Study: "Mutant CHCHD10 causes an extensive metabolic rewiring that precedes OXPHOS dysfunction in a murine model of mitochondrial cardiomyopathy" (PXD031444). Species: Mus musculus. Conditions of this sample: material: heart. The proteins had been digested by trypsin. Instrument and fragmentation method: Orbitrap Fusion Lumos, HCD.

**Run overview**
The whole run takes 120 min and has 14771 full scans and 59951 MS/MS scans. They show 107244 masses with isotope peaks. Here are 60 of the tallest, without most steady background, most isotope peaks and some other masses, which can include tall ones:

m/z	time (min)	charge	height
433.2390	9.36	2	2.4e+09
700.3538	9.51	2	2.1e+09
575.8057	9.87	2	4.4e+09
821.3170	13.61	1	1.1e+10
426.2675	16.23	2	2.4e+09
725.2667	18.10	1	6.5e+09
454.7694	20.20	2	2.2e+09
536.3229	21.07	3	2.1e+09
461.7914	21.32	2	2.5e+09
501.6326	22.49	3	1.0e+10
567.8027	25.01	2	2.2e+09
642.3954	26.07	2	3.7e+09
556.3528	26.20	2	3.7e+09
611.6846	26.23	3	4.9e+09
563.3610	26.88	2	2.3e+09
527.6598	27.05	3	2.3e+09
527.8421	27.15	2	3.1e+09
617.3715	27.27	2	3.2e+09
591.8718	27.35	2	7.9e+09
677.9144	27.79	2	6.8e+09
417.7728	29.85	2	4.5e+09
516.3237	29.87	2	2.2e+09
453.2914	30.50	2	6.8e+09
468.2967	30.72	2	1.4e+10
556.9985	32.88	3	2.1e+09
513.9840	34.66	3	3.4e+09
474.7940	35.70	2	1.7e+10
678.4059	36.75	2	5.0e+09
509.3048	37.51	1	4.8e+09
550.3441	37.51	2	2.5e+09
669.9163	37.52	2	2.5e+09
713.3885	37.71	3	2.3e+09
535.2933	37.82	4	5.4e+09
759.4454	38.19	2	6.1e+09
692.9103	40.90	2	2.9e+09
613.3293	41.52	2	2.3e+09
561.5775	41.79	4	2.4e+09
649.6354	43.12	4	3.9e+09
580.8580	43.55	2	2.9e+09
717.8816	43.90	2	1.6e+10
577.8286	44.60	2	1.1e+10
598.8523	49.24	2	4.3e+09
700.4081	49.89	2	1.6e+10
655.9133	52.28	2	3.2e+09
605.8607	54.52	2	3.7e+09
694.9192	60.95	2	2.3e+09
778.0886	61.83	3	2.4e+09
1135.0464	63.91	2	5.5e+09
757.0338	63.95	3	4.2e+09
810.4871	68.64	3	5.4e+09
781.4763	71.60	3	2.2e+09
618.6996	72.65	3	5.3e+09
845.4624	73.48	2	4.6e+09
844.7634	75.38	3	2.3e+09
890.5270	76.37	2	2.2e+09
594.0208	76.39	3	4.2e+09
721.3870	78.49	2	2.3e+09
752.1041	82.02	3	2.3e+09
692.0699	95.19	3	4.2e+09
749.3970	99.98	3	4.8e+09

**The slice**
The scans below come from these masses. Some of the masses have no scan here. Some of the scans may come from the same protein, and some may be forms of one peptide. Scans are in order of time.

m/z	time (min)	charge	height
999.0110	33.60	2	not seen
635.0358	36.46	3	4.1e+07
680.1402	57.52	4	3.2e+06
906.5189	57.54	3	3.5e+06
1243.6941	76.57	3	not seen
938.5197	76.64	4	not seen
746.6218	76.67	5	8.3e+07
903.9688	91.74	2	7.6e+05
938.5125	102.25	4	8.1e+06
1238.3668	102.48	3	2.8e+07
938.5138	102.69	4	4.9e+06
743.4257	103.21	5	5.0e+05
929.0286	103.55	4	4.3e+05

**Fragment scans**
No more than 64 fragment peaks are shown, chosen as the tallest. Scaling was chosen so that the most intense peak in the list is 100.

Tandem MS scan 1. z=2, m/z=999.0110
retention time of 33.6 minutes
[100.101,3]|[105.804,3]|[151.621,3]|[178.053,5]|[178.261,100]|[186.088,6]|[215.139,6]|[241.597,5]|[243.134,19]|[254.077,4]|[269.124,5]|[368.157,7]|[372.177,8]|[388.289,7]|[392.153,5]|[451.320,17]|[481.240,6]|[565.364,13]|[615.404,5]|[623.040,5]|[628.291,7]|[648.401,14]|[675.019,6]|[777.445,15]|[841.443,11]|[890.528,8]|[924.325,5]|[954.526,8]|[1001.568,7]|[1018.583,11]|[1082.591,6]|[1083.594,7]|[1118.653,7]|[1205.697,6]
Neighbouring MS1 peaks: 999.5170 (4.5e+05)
Leading candidate: LEEAGGATSVQIEM[+15.9949]NK[+304.2071]
Est. probability: 0.99
Protein: Myosin-6 (Myh6, Q02566) (or a close relative)
Peak labels:
| m/z | ion |
|---|---|
| 186.088 | int AGG |
| 215.139 | a2 |
| 243.134 | b2 |
| 372.177 | b3 |
| 451.320 | y1 |
| 565.364 | y2 |
| 628.291 | b7 |
| 648.401 | y3-CH4SO |
| 777.445 | y4-CH4SO |
| 841.443 | y4 |
| 890.528 | y5-CH4SO |
| 954.526 | y5 |
| 1018.583 | y6-CH4SO |
| 1082.591 | y6 |
| 1083.594 | y6 isotope |

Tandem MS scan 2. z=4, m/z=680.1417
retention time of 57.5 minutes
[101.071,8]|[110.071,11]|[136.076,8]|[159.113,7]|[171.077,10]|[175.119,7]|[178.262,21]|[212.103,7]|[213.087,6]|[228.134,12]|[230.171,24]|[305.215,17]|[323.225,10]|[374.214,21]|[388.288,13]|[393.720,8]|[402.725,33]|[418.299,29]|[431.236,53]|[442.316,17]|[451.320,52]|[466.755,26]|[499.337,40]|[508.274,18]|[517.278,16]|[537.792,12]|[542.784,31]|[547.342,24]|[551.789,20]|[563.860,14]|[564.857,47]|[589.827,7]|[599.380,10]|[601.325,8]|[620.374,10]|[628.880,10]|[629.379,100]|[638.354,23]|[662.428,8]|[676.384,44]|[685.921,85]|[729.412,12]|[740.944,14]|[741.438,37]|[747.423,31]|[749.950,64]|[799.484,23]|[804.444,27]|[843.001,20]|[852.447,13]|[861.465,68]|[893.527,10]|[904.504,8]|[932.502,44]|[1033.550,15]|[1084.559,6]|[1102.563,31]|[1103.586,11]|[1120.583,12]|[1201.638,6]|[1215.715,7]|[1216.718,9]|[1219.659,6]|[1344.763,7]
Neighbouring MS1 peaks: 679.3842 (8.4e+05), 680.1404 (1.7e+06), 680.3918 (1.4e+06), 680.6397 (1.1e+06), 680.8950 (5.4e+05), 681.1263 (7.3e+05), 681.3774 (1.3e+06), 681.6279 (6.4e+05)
Leading candidate: [+304.2071]-LEEAGGATSVQIEMNK[+304.2071]K[+304.2071]
Est. probability: 0.99
Protein: Myosin-6 (Myh6, Q02566) (or a close relative)
Peak labels:
| m/z | ion |
|---|---|
| 101.071 | immonium Q |
| 228.134 | int VQ |
| 305.215 | intact tag |
| 418.299 | b1 |
| 442.316 | y2++ |
| 451.320 | y1 |
| 499.337 | y3++ |
| 547.342 | b2 |
| 564.857 | y4++ |
| 620.374 | y5-H2O++ |
| 629.379 | y5++ |
| 676.384 | b3 |
| 685.921 | y6++ |
| 729.412 | b4-H2O |
| 740.944 | y7-H2O++ |
| 741.438 | y7-NH3++ |
| 747.423 | b4 |
| 749.950 | y7++ |
| 799.484 | y8++ |
| 804.444 | b5 |
| 843.001 | y9++ |
| 861.465 | b6 |
| 893.527 | y10++ |
| 904.504 | a7 |
| 932.502 | b7 |
| 1033.550 | b8 |
| 1102.563 | b9-H2O |
| 1120.583 | b9 |
| 1201.638 | b10-H2O |
| 1219.659 | b10 |

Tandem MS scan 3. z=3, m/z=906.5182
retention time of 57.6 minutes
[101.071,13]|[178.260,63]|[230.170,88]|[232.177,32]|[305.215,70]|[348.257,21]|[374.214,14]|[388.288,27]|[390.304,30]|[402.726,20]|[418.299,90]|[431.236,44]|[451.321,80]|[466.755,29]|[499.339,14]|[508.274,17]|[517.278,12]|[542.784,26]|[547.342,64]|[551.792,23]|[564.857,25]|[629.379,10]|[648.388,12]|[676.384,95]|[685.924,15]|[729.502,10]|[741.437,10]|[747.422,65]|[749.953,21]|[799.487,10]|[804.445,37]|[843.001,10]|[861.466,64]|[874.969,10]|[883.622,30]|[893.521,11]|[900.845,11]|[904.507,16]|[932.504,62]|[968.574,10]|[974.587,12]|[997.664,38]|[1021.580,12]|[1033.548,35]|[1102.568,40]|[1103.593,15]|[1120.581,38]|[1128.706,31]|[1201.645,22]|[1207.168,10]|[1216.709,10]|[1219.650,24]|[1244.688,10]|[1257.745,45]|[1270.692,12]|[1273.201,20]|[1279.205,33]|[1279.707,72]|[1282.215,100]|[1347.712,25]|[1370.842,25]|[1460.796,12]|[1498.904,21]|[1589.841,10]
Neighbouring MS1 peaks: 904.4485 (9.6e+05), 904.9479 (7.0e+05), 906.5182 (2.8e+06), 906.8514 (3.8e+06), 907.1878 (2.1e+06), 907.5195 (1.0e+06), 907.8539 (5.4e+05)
Same neutral mass as scan 2, in a different charge state and at about the same time. The peaks in common include scan 2's y3++, y4++, y5++, y6++, y7++, y8++, y9++ and y10++.
Leading candidate: [+304.2071]-LEEAGGATSVQIEMNK[+304.2071]K[+304.2071]
Est. probability: 0.99
Protein: Myosin-6 (Myh6, Q02566) (or a close relative)
Peak labels:
| m/z | ion |
|---|---|
| 101.071 | immonium Q |
| 305.215 | intact tag |
| 390.304 | a1 |
| 418.299 | b1 |
| 451.321 | y1 |
| 499.339 | y3++ |
| 547.342 | b2 |
| 564.857 | y4++ |
| 629.379 | y5++ |
| 648.388 | a3 |
| 676.384 | b3 |
| 685.924 | y6++ |
| 741.437 | y7-NH3++ |
| 747.422 | b4 |
| 749.953 | y7++ |
| 799.487 | y8++ |
| 804.445 | b5 |
| 843.001 | y9++ |
| 861.466 | b6 |
| 883.622 | y2 |
| 893.521 | y10++ |
| 900.845 | parent-NH3+++ |
| 904.507 | a7 |
| 932.504 | b7 |
| 997.664 | y3 |
| 1021.580 | y14++ |
| 1033.548 | b8 |
| 1102.568 | b9-H2O |
| 1120.581 | b9 |
| 1128.706 | y4 |
| 1201.645 | b10-H2O |
| 1219.650 | b10 |
| 1257.745 | y5 |
| 1347.712 | b11 |
| 1370.842 | y6 |
| 1460.796 | b12 |
| 1498.904 | y7 |
| 1589.841 | b13 |

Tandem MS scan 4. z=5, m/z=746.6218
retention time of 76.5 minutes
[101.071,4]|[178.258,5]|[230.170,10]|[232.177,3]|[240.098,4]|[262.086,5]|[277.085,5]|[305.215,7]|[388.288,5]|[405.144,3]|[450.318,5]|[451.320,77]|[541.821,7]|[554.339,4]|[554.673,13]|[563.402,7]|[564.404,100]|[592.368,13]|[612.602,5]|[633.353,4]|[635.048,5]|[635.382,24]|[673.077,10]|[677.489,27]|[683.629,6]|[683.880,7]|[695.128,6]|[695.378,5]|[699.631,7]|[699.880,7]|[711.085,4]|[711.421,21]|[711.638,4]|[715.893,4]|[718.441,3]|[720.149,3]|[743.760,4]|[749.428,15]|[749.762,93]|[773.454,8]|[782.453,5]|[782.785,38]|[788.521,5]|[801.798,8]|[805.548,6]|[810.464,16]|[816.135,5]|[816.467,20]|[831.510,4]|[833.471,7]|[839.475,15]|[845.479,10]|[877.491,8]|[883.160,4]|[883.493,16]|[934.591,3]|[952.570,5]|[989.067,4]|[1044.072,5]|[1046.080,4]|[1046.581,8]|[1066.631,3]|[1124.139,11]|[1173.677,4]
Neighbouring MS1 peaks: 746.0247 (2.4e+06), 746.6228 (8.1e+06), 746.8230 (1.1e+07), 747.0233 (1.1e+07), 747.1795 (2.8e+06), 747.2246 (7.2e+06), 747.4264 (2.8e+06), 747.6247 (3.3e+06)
Leading candidate: [+304.2071]-EK[+304.2071]SEFK[+304.2071]LELDDVTSNM[+15.9949]EQIIK[+304.2071]
Est. probability: 0.99
Protein: Myosin-6 (Myh6, Q02566) (or a close relative)
Peak labels:
| m/z | ion |
|---|---|
| 101.071 | immonium Q |
| 262.086 | int NM[+15.9949] |
| 277.085 | int M[+15.9949]E |
| 305.215 | intact tag |
| 405.144 | int M[+15.9949]EQ |
| 451.320 | y1 |
| 541.821 | b4++ |
| 554.673 | b6+++ |
| 564.404 | y2 |
| 592.368 | b7+++ |
| 635.382 | b8+++ |
| 673.077 | b9+++ |
| 677.489 | y3 |
| 711.421 | b10+++ |
| 749.762 | b11+++ |
| 782.785 | b12+++ |
| 788.521 | y4-NH3 |
| 805.548 | y4 |
| 816.467 | b13+++ |
| 831.510 | b6++ |
| 845.479 | b14+++ |
| 883.160 | y17+++ |
| 883.493 | b15+++ |
| 934.591 | y5 |
| 952.570 | b8++ |
| 1066.631 | b10++ |
| 1124.139 | b11++ |
| 1173.677 | b12++ |

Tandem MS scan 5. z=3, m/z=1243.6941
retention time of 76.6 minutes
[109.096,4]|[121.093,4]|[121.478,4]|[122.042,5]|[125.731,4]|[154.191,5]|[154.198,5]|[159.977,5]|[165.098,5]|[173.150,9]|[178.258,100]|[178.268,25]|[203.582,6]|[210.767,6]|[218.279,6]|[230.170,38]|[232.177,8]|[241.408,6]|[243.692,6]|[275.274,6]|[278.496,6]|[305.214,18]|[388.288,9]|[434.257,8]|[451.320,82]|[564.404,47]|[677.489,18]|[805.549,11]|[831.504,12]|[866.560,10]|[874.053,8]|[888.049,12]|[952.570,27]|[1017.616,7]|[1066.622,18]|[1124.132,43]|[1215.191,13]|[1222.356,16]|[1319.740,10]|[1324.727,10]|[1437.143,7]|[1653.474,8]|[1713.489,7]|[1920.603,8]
Same neutral mass as scan 4, at another charge and at about the same time. The peaks in common include scan 4's b6++, b8++, b10++, b11++, y1, y2, y3 and y4.
Leading candidate: [+304.2071]-EK[+304.2071]SEFK[+304.2071]LELDDVTSNM[+15.9949]EQIIK[+304.2071]
Est. probability: 0.99
Protein: Myosin-6 (Myh6, Q02566) (or a close relative)
Peak labels:
| m/z | ion |
|---|---|
| 305.214 | intact tag |
| 434.257 | b1 |
| 451.320 | y1 |
| 564.404 | y2 |
| 677.489 | y3 |
| 805.549 | y4 |
| 831.504 | b6++ |
| 866.560 | b2 |
| 888.049 | b7++ |
| 952.570 | b8++ |
| 1066.622 | b10++ |
| 1124.132 | b11++ |
| 1215.191 | b13-H2O++ |
| 1324.727 | b15++ |

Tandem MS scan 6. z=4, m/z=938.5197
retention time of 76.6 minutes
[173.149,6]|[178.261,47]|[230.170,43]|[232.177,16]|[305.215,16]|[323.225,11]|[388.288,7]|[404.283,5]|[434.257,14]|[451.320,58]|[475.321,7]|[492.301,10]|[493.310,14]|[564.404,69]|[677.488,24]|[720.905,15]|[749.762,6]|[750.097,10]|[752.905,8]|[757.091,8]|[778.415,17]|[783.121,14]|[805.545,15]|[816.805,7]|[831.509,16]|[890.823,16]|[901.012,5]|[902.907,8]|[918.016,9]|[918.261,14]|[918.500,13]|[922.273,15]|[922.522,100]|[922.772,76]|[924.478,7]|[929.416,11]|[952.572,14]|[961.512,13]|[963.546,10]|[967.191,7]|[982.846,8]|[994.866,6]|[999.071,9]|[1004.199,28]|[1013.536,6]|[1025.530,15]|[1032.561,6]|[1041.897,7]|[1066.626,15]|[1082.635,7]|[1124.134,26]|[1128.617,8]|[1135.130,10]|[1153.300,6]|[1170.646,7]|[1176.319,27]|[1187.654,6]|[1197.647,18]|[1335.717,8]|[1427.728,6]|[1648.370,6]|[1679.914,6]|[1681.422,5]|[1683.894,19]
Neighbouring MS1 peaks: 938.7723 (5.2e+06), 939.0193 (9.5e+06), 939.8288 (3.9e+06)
Leading candidate: unassigned

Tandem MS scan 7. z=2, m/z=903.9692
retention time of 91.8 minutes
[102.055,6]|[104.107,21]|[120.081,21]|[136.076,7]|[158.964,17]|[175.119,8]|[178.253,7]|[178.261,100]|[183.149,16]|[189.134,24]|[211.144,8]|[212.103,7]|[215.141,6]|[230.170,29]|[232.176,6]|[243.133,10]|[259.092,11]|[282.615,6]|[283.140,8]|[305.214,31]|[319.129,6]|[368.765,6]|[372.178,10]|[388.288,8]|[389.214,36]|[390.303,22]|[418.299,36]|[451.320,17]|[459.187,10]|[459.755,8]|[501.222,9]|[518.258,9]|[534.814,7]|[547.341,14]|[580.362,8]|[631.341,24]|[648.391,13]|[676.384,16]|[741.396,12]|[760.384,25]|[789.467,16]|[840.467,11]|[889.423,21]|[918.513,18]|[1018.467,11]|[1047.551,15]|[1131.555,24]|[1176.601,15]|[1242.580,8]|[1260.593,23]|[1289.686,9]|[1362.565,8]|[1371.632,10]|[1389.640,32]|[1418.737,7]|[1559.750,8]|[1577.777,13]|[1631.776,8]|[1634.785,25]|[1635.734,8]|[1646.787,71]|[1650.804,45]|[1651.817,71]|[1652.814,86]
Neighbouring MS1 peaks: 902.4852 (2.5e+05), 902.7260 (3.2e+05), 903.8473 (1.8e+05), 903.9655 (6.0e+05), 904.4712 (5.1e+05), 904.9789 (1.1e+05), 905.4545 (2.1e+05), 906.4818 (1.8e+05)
Leading candidate: [+304.2071]-IEELEEEIEAER[+14.0157]
Est. probability: 0.30
Competing matches: [+304.2071]-IEELEEELEAER[+14.0157] (confidence 0.30); [+304.2071]-IEELEEEIEAE[+14.0157]R (confidence 0.25)
Protein: Myosin-6 (Myh6, Q02566) (or a close relative)
Peak labels, taking the likeliest candidate:
| m/z | ion |
|---|---|
| 102.055 | immonium E |
| 189.134 | y1 |
| 305.214 | intact tag |
| 372.178 | y6-NH3++ |
| 389.214 | y3 |
| 390.303 | a1 |
| 418.299 | b1 |
| 501.222 | int EELE |
| 518.258 | y4 |
| 547.341 | b2 |
| 631.341 | y5 |
| 648.391 | a3 |
| 676.384 | b3 |
| 760.384 | y6 |
| 789.467 | b4 |
| 889.423 | y7 |
| 918.513 | b5 |
| 1018.467 | y8 |
| 1047.551 | b6 |
| 1131.555 | y9 |
| 1176.601 | b7 |
| 1242.580 | y10-H2O |
| 1260.593 | y10 |
| 1289.686 | b8 |
| 1371.632 | y11-H2O |
| 1389.640 | y11 |
| 1418.737 | b9 |

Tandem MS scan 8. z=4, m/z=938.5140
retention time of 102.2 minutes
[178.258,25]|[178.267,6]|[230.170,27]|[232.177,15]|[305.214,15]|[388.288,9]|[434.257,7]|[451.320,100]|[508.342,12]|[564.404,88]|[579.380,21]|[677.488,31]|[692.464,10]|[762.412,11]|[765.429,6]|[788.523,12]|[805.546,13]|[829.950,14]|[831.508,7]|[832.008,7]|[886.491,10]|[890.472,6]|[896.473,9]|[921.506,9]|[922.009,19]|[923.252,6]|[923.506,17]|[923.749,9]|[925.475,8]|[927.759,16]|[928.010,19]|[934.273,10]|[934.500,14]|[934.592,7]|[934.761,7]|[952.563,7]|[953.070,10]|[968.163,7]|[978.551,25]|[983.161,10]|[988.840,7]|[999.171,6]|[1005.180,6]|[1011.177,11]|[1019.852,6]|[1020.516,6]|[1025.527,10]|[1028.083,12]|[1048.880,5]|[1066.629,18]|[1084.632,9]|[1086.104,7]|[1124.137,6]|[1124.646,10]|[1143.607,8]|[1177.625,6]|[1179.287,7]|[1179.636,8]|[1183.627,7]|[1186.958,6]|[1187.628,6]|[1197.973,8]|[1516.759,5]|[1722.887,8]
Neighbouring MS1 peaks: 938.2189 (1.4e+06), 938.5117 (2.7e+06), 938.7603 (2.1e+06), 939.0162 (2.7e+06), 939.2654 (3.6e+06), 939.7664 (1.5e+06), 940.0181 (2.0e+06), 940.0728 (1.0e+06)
Against scan 4, the neutral mass is about 21.95 Da heavier. Recurring here: that scan's b6++, b8++, b10++, b11++, y1, y2, y3 and y4. Moved by the same mass, divided by the ion's charge: scan 4's y17+++ to 890.472.
Leading candidate: [+304.2071]-EK[+304.2071]SEFK[+304.2071]LELDDVTSNMEQIIK[+304.2071] plus a calcium ion in place of two protons (+37.947 Da), site not determined
Est. probability: 0.90
Protein: Myosin-6 (Myh6, Q02566) (or a close relative)
Peak labels:
| m/z | ion |
|---|---|
| 305.214 | intact tag |
| 434.257 | b1 |
| 451.320 | y1 |
| 564.404 | y2 |
| 677.488 | y3 |
| 788.523 | y4-NH3 |
| 805.546 | y4 |
| 831.508 | b6++ |
| 832.008 | b6++ isotope |
| 890.472 | y17+++ |
| 952.563 | b8++ |
| 953.070 | b8++ isotope |
| 1025.527 | b18+++ |
| 1066.629 | b10++ |
| 1124.137 | b11++ |
| 1124.646 | b11++ isotope |

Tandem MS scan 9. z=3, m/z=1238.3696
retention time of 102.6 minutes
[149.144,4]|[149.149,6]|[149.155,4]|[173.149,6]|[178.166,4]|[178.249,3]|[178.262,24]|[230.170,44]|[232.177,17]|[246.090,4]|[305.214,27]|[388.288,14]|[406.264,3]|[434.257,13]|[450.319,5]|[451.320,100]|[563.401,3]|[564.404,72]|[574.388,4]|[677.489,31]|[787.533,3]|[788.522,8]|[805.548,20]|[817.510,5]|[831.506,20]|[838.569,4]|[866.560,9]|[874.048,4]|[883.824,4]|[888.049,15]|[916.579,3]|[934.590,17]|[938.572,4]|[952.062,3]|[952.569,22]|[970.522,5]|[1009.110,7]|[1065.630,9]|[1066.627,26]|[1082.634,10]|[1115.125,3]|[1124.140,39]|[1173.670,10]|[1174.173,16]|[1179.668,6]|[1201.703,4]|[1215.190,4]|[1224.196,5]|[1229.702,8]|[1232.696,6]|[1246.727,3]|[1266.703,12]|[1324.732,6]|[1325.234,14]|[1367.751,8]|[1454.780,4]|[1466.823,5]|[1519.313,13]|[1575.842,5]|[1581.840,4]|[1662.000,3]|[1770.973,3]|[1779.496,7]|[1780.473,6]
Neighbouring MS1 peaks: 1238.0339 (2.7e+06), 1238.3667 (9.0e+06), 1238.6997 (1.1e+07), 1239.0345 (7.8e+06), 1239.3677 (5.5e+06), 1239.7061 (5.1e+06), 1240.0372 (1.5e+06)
Against scan 5, the neutral mass is about 15.97 Da lighter. The peaks in common include scan 5's b8++, b10++, b11++, b15++, y1, y2, y3 and y4.
Leading candidate: [+304.2071]-EK[+304.2071]SEFK[+304.2071]LELDDVTSNMEQIIK[+304.2071]
Est. probability: 0.99
Protein: Myosin-6 (Myh6, Q02566) (or a close relative)
Peak labels:
| m/z | ion |
|---|---|
| 246.090 | int NM |
| 305.214 | intact tag |
| 406.264 | a1 |
| 434.257 | b1 |
| 451.320 | y1 |
| 564.404 | y2 |
| 677.489 | y3 |
| 787.533 | y4-H2O |
| 788.522 | y4-NH3 |
| 805.548 | y4 |
| 831.506 | b6++ |
| 838.569 | a2 |
| 866.560 | b2 |
| 888.049 | b7++ |
| 916.579 | y5-H2O |
| 934.590 | y5 |
| 952.569 | b8++ |
| 1009.110 | b9++ |
| 1065.630 | y6 |
| 1066.627 | b10++ |
| 1082.634 | b4 |
| 1115.125 | b11-H2O++ |
| 1124.140 | b11++ |
| 1173.670 | b12++ |
| 1174.173 | b12++ isotope |
| 1179.668 | y7 |
| 1201.703 | a5 |
| 1215.190 | b13-H2O++ |
| 1224.196 | b13++ |
| 1229.702 | b5 |
| 1232.696 | parent-NH3+++ |
| 1266.703 | y8 |
| 1324.732 | b15++ |
| 1325.234 | b15++ isotope |
| 1367.751 | y9 |
| 1454.780 | b17++ |
| 1466.823 | y10 |
| 1581.840 | y11 |
| 1662.000 | b6 |

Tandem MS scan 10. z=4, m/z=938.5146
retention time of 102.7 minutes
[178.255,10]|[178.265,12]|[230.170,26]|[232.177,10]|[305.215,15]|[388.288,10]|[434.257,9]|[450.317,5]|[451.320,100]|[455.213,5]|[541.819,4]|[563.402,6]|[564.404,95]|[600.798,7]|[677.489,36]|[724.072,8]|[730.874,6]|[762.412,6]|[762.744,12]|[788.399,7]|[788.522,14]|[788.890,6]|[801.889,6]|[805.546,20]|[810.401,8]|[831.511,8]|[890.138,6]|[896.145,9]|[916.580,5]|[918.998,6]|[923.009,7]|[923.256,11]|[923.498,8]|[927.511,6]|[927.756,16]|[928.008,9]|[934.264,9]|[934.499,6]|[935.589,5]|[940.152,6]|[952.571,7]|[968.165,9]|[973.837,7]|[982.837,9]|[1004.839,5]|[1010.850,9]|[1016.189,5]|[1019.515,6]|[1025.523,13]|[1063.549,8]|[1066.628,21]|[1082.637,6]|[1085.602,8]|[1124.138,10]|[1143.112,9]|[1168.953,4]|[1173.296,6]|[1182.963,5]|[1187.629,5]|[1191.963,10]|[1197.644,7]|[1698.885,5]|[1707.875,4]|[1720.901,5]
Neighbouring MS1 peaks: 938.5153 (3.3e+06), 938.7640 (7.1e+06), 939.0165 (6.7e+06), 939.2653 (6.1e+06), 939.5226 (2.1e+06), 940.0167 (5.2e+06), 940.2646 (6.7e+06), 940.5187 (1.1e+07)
The same neutral mass and time as scan 8, whose b6++, b8++, b10++, b11++, b18+++, y2, y3 and y4 recur. So it is probably the same peptide, though this scan can't settle it alone.
Leading candidate: unknown

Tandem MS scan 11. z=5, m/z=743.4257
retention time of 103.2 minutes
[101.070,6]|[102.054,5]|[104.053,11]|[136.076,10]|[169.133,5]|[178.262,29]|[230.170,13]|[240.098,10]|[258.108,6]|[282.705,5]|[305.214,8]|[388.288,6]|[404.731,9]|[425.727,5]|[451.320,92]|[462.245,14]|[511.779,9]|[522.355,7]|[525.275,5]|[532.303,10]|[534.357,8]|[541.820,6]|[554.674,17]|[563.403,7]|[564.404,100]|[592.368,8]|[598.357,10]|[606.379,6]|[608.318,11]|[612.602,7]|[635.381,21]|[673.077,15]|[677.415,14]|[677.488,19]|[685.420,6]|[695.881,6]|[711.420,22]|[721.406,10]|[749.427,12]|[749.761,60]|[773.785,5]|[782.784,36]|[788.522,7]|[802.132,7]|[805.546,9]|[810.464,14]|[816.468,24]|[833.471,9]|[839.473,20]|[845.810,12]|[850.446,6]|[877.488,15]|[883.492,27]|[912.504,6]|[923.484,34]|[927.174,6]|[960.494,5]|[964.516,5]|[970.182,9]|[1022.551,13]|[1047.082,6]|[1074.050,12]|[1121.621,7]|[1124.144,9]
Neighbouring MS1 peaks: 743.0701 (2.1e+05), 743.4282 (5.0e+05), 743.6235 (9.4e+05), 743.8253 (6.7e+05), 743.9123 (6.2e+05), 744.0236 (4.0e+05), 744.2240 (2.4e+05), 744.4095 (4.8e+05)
The same neutral mass as scan 9, at another charge. The peaks in common include that scan's b11++, y1, y2, y3 and y4.
Leading candidate: [+304.2071]-EK[+304.2071]SEFK[+304.2071]LELDDVTSNMEQIIK[+304.2071]
Est. probability: 0.99
Protein: Myosin-6 (Myh6, Q02566) (or a close relative)
Peak labels:
| m/z | ion |
|---|---|
| 101.070 | immonium Q |
| 102.054 | immonium E |
| 104.053 | immonium M |
| 240.098 | int EQ-H2O |
| 258.108 | int EQ |
| 282.705 | y2++ |
| 305.214 | intact tag |
| 451.320 | y1 |
| 541.820 | b4++ |
| 554.674 | b6+++ |
| 564.404 | y2 |
| 592.368 | b7+++ |
| 635.381 | b8+++ |
| 673.077 | b9+++ |
| 677.488 | y3 |
| 711.420 | b10+++ |
| 749.761 | b11+++ |
| 782.784 | b12+++ |
| 788.522 | y4-NH3 |
| 805.546 | y4 |
| 816.468 | b13+++ |
| 883.492 | b15+++ |
| 927.174 | b16+++ |
| 970.182 | b17+++ |
| 1124.144 | b11++ |

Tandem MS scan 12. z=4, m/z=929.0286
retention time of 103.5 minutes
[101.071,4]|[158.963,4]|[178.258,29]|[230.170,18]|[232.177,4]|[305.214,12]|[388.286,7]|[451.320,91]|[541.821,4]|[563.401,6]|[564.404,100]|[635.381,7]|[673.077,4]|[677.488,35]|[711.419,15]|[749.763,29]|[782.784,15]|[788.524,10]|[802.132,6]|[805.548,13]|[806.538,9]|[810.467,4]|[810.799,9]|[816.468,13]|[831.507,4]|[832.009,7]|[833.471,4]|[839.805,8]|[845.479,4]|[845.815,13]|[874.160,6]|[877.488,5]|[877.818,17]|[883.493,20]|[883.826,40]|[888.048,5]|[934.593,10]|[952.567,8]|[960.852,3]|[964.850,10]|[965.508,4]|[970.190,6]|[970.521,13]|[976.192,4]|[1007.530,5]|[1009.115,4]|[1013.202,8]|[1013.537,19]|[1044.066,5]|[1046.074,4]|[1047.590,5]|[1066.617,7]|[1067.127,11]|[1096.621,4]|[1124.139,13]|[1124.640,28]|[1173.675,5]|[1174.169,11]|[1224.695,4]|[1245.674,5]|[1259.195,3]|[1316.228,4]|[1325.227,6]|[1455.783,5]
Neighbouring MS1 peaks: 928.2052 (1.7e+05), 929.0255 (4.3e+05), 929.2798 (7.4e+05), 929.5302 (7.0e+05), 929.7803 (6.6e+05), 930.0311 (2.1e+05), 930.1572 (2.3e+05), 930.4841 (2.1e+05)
The same neutral mass as scan 9, in a different charge state. Shared peaks include that scan's b10++, b11++, b12++, y1, y2, y3, y4 and y5.
Leading candidate: [+304.2071]-EK[+304.2071]SEFK[+304.2071]LELDDVTSNMEQIIK[+304.2071]
Est. probability: 0.99
Protein: Myosin-6 (Myh6, Q02566) (or a close relative)
Peak labels:
| m/z | ion |
|---|---|
| 101.071 | immonium Q |
| 305.214 | intact tag |
| 451.320 | y1 |
| 541.821 | b4++ |
| 564.404 | y2 |
| 635.381 | b8+++ |
| 673.077 | b9+++ |
| 677.488 | y3 |
| 711.419 | b10+++ |
| 749.763 | b11+++ |
| 782.784 | b12+++ |
| 788.524 | y4-NH3 |
| 805.548 | y4 |
| 816.468 | b13+++ |
| 831.507 | b6++ |
| 832.009 | b6++ isotope |
| 845.479 | b14+++ |
| 877.818 | y17+++ |
| 883.493 | b15+++ |
| 883.826 | b15+++ isotope |
| 888.048 | b7++ |
| 934.593 | y5 |
| 952.567 | b8++ |
| 970.190 | b17+++ |
| 970.521 | b17+++ isotope |
| 1009.115 | b9++ |
| 1066.617 | b10++ |
| 1067.127 | b10++ isotope |
| 1124.139 | b11++ |
| 1124.640 | b11++ isotope |
| 1173.675 | b12++ |
| 1174.169 | b12++ isotope |
| 1259.195 | b14-NH3++ |
| 1316.228 | y17++ |

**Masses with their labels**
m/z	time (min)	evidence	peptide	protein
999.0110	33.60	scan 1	LEEAGGATSVQIEM[+15.9949]NK[+304.2071]	Myh6 (or a close relative)
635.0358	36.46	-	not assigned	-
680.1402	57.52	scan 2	[+304.2071]-LEEAGGATSVQIEMNK[+304.2071]K[+304.2071]	Myh6 (or a close relative)
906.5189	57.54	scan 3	[+304.2071]-LEEAGGATSVQIEMNK[+304.2071]K[+304.2071]	Myh6 (or a close relative)
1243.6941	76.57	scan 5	[+304.2071]-EK[+304.2071]SEFK[+304.2071]LELDDVTSNM[+15.9949]EQIIK[+304.2071]	Myh6 (or a close relative)
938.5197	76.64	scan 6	not assigned	-
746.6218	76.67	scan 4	[+304.2071]-EK[+304.2071]SEFK[+304.2071]LELDDVTSNM[+15.9949]EQIIK[+304.2071]	Myh6 (or a close relative)
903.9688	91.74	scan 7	[+304.2071]-IEELEEEIEAER[+14.0157] (site uncertain)	Myh6 (or a close relative)
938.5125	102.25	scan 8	[+304.2071]-EK[+304.2071]SEFK[+304.2071]LELDDVTSNMEQIIK[+304.2071], carrying a calcium ion in place of two protons (+37.947 Da) at an undetermined site	Myh6 (or a close relative)
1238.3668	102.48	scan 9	[+304.2071]-EK[+304.2071]SEFK[+304.2071]LELDDVTSNMEQIIK[+304.2071]	Myh6 (or a close relative)
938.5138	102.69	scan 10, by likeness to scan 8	[+304.2071]-EK[+304.2071]SEFK[+304.2071]LELDDVTSNMEQIIK[+304.2071] + a calcium ion in place of two protons (+37.947 Da) (site open)	Myh6 (or a close relative)
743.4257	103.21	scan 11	[+304.2071]-EK[+304.2071]SEFK[+304.2071]LELDDVTSNMEQIIK[+304.2071]	Myh6 (or a close relative)
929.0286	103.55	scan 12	[+304.2071]-EK[+304.2071]SEFK[+304.2071]LELDDVTSNMEQIIK[+304.2071]	Myh6 (or a close relative)

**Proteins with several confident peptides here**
- Scans 1, 2, 3, 4, 5, 7, 8, 9, 11 and 12: 4 peptides of Myosin-6 (Myh6, Q02566). These scans cover residues 1117-1128, 1152-1168 and 1222-1242 of its 1938 residues. Each could also come from a close relative.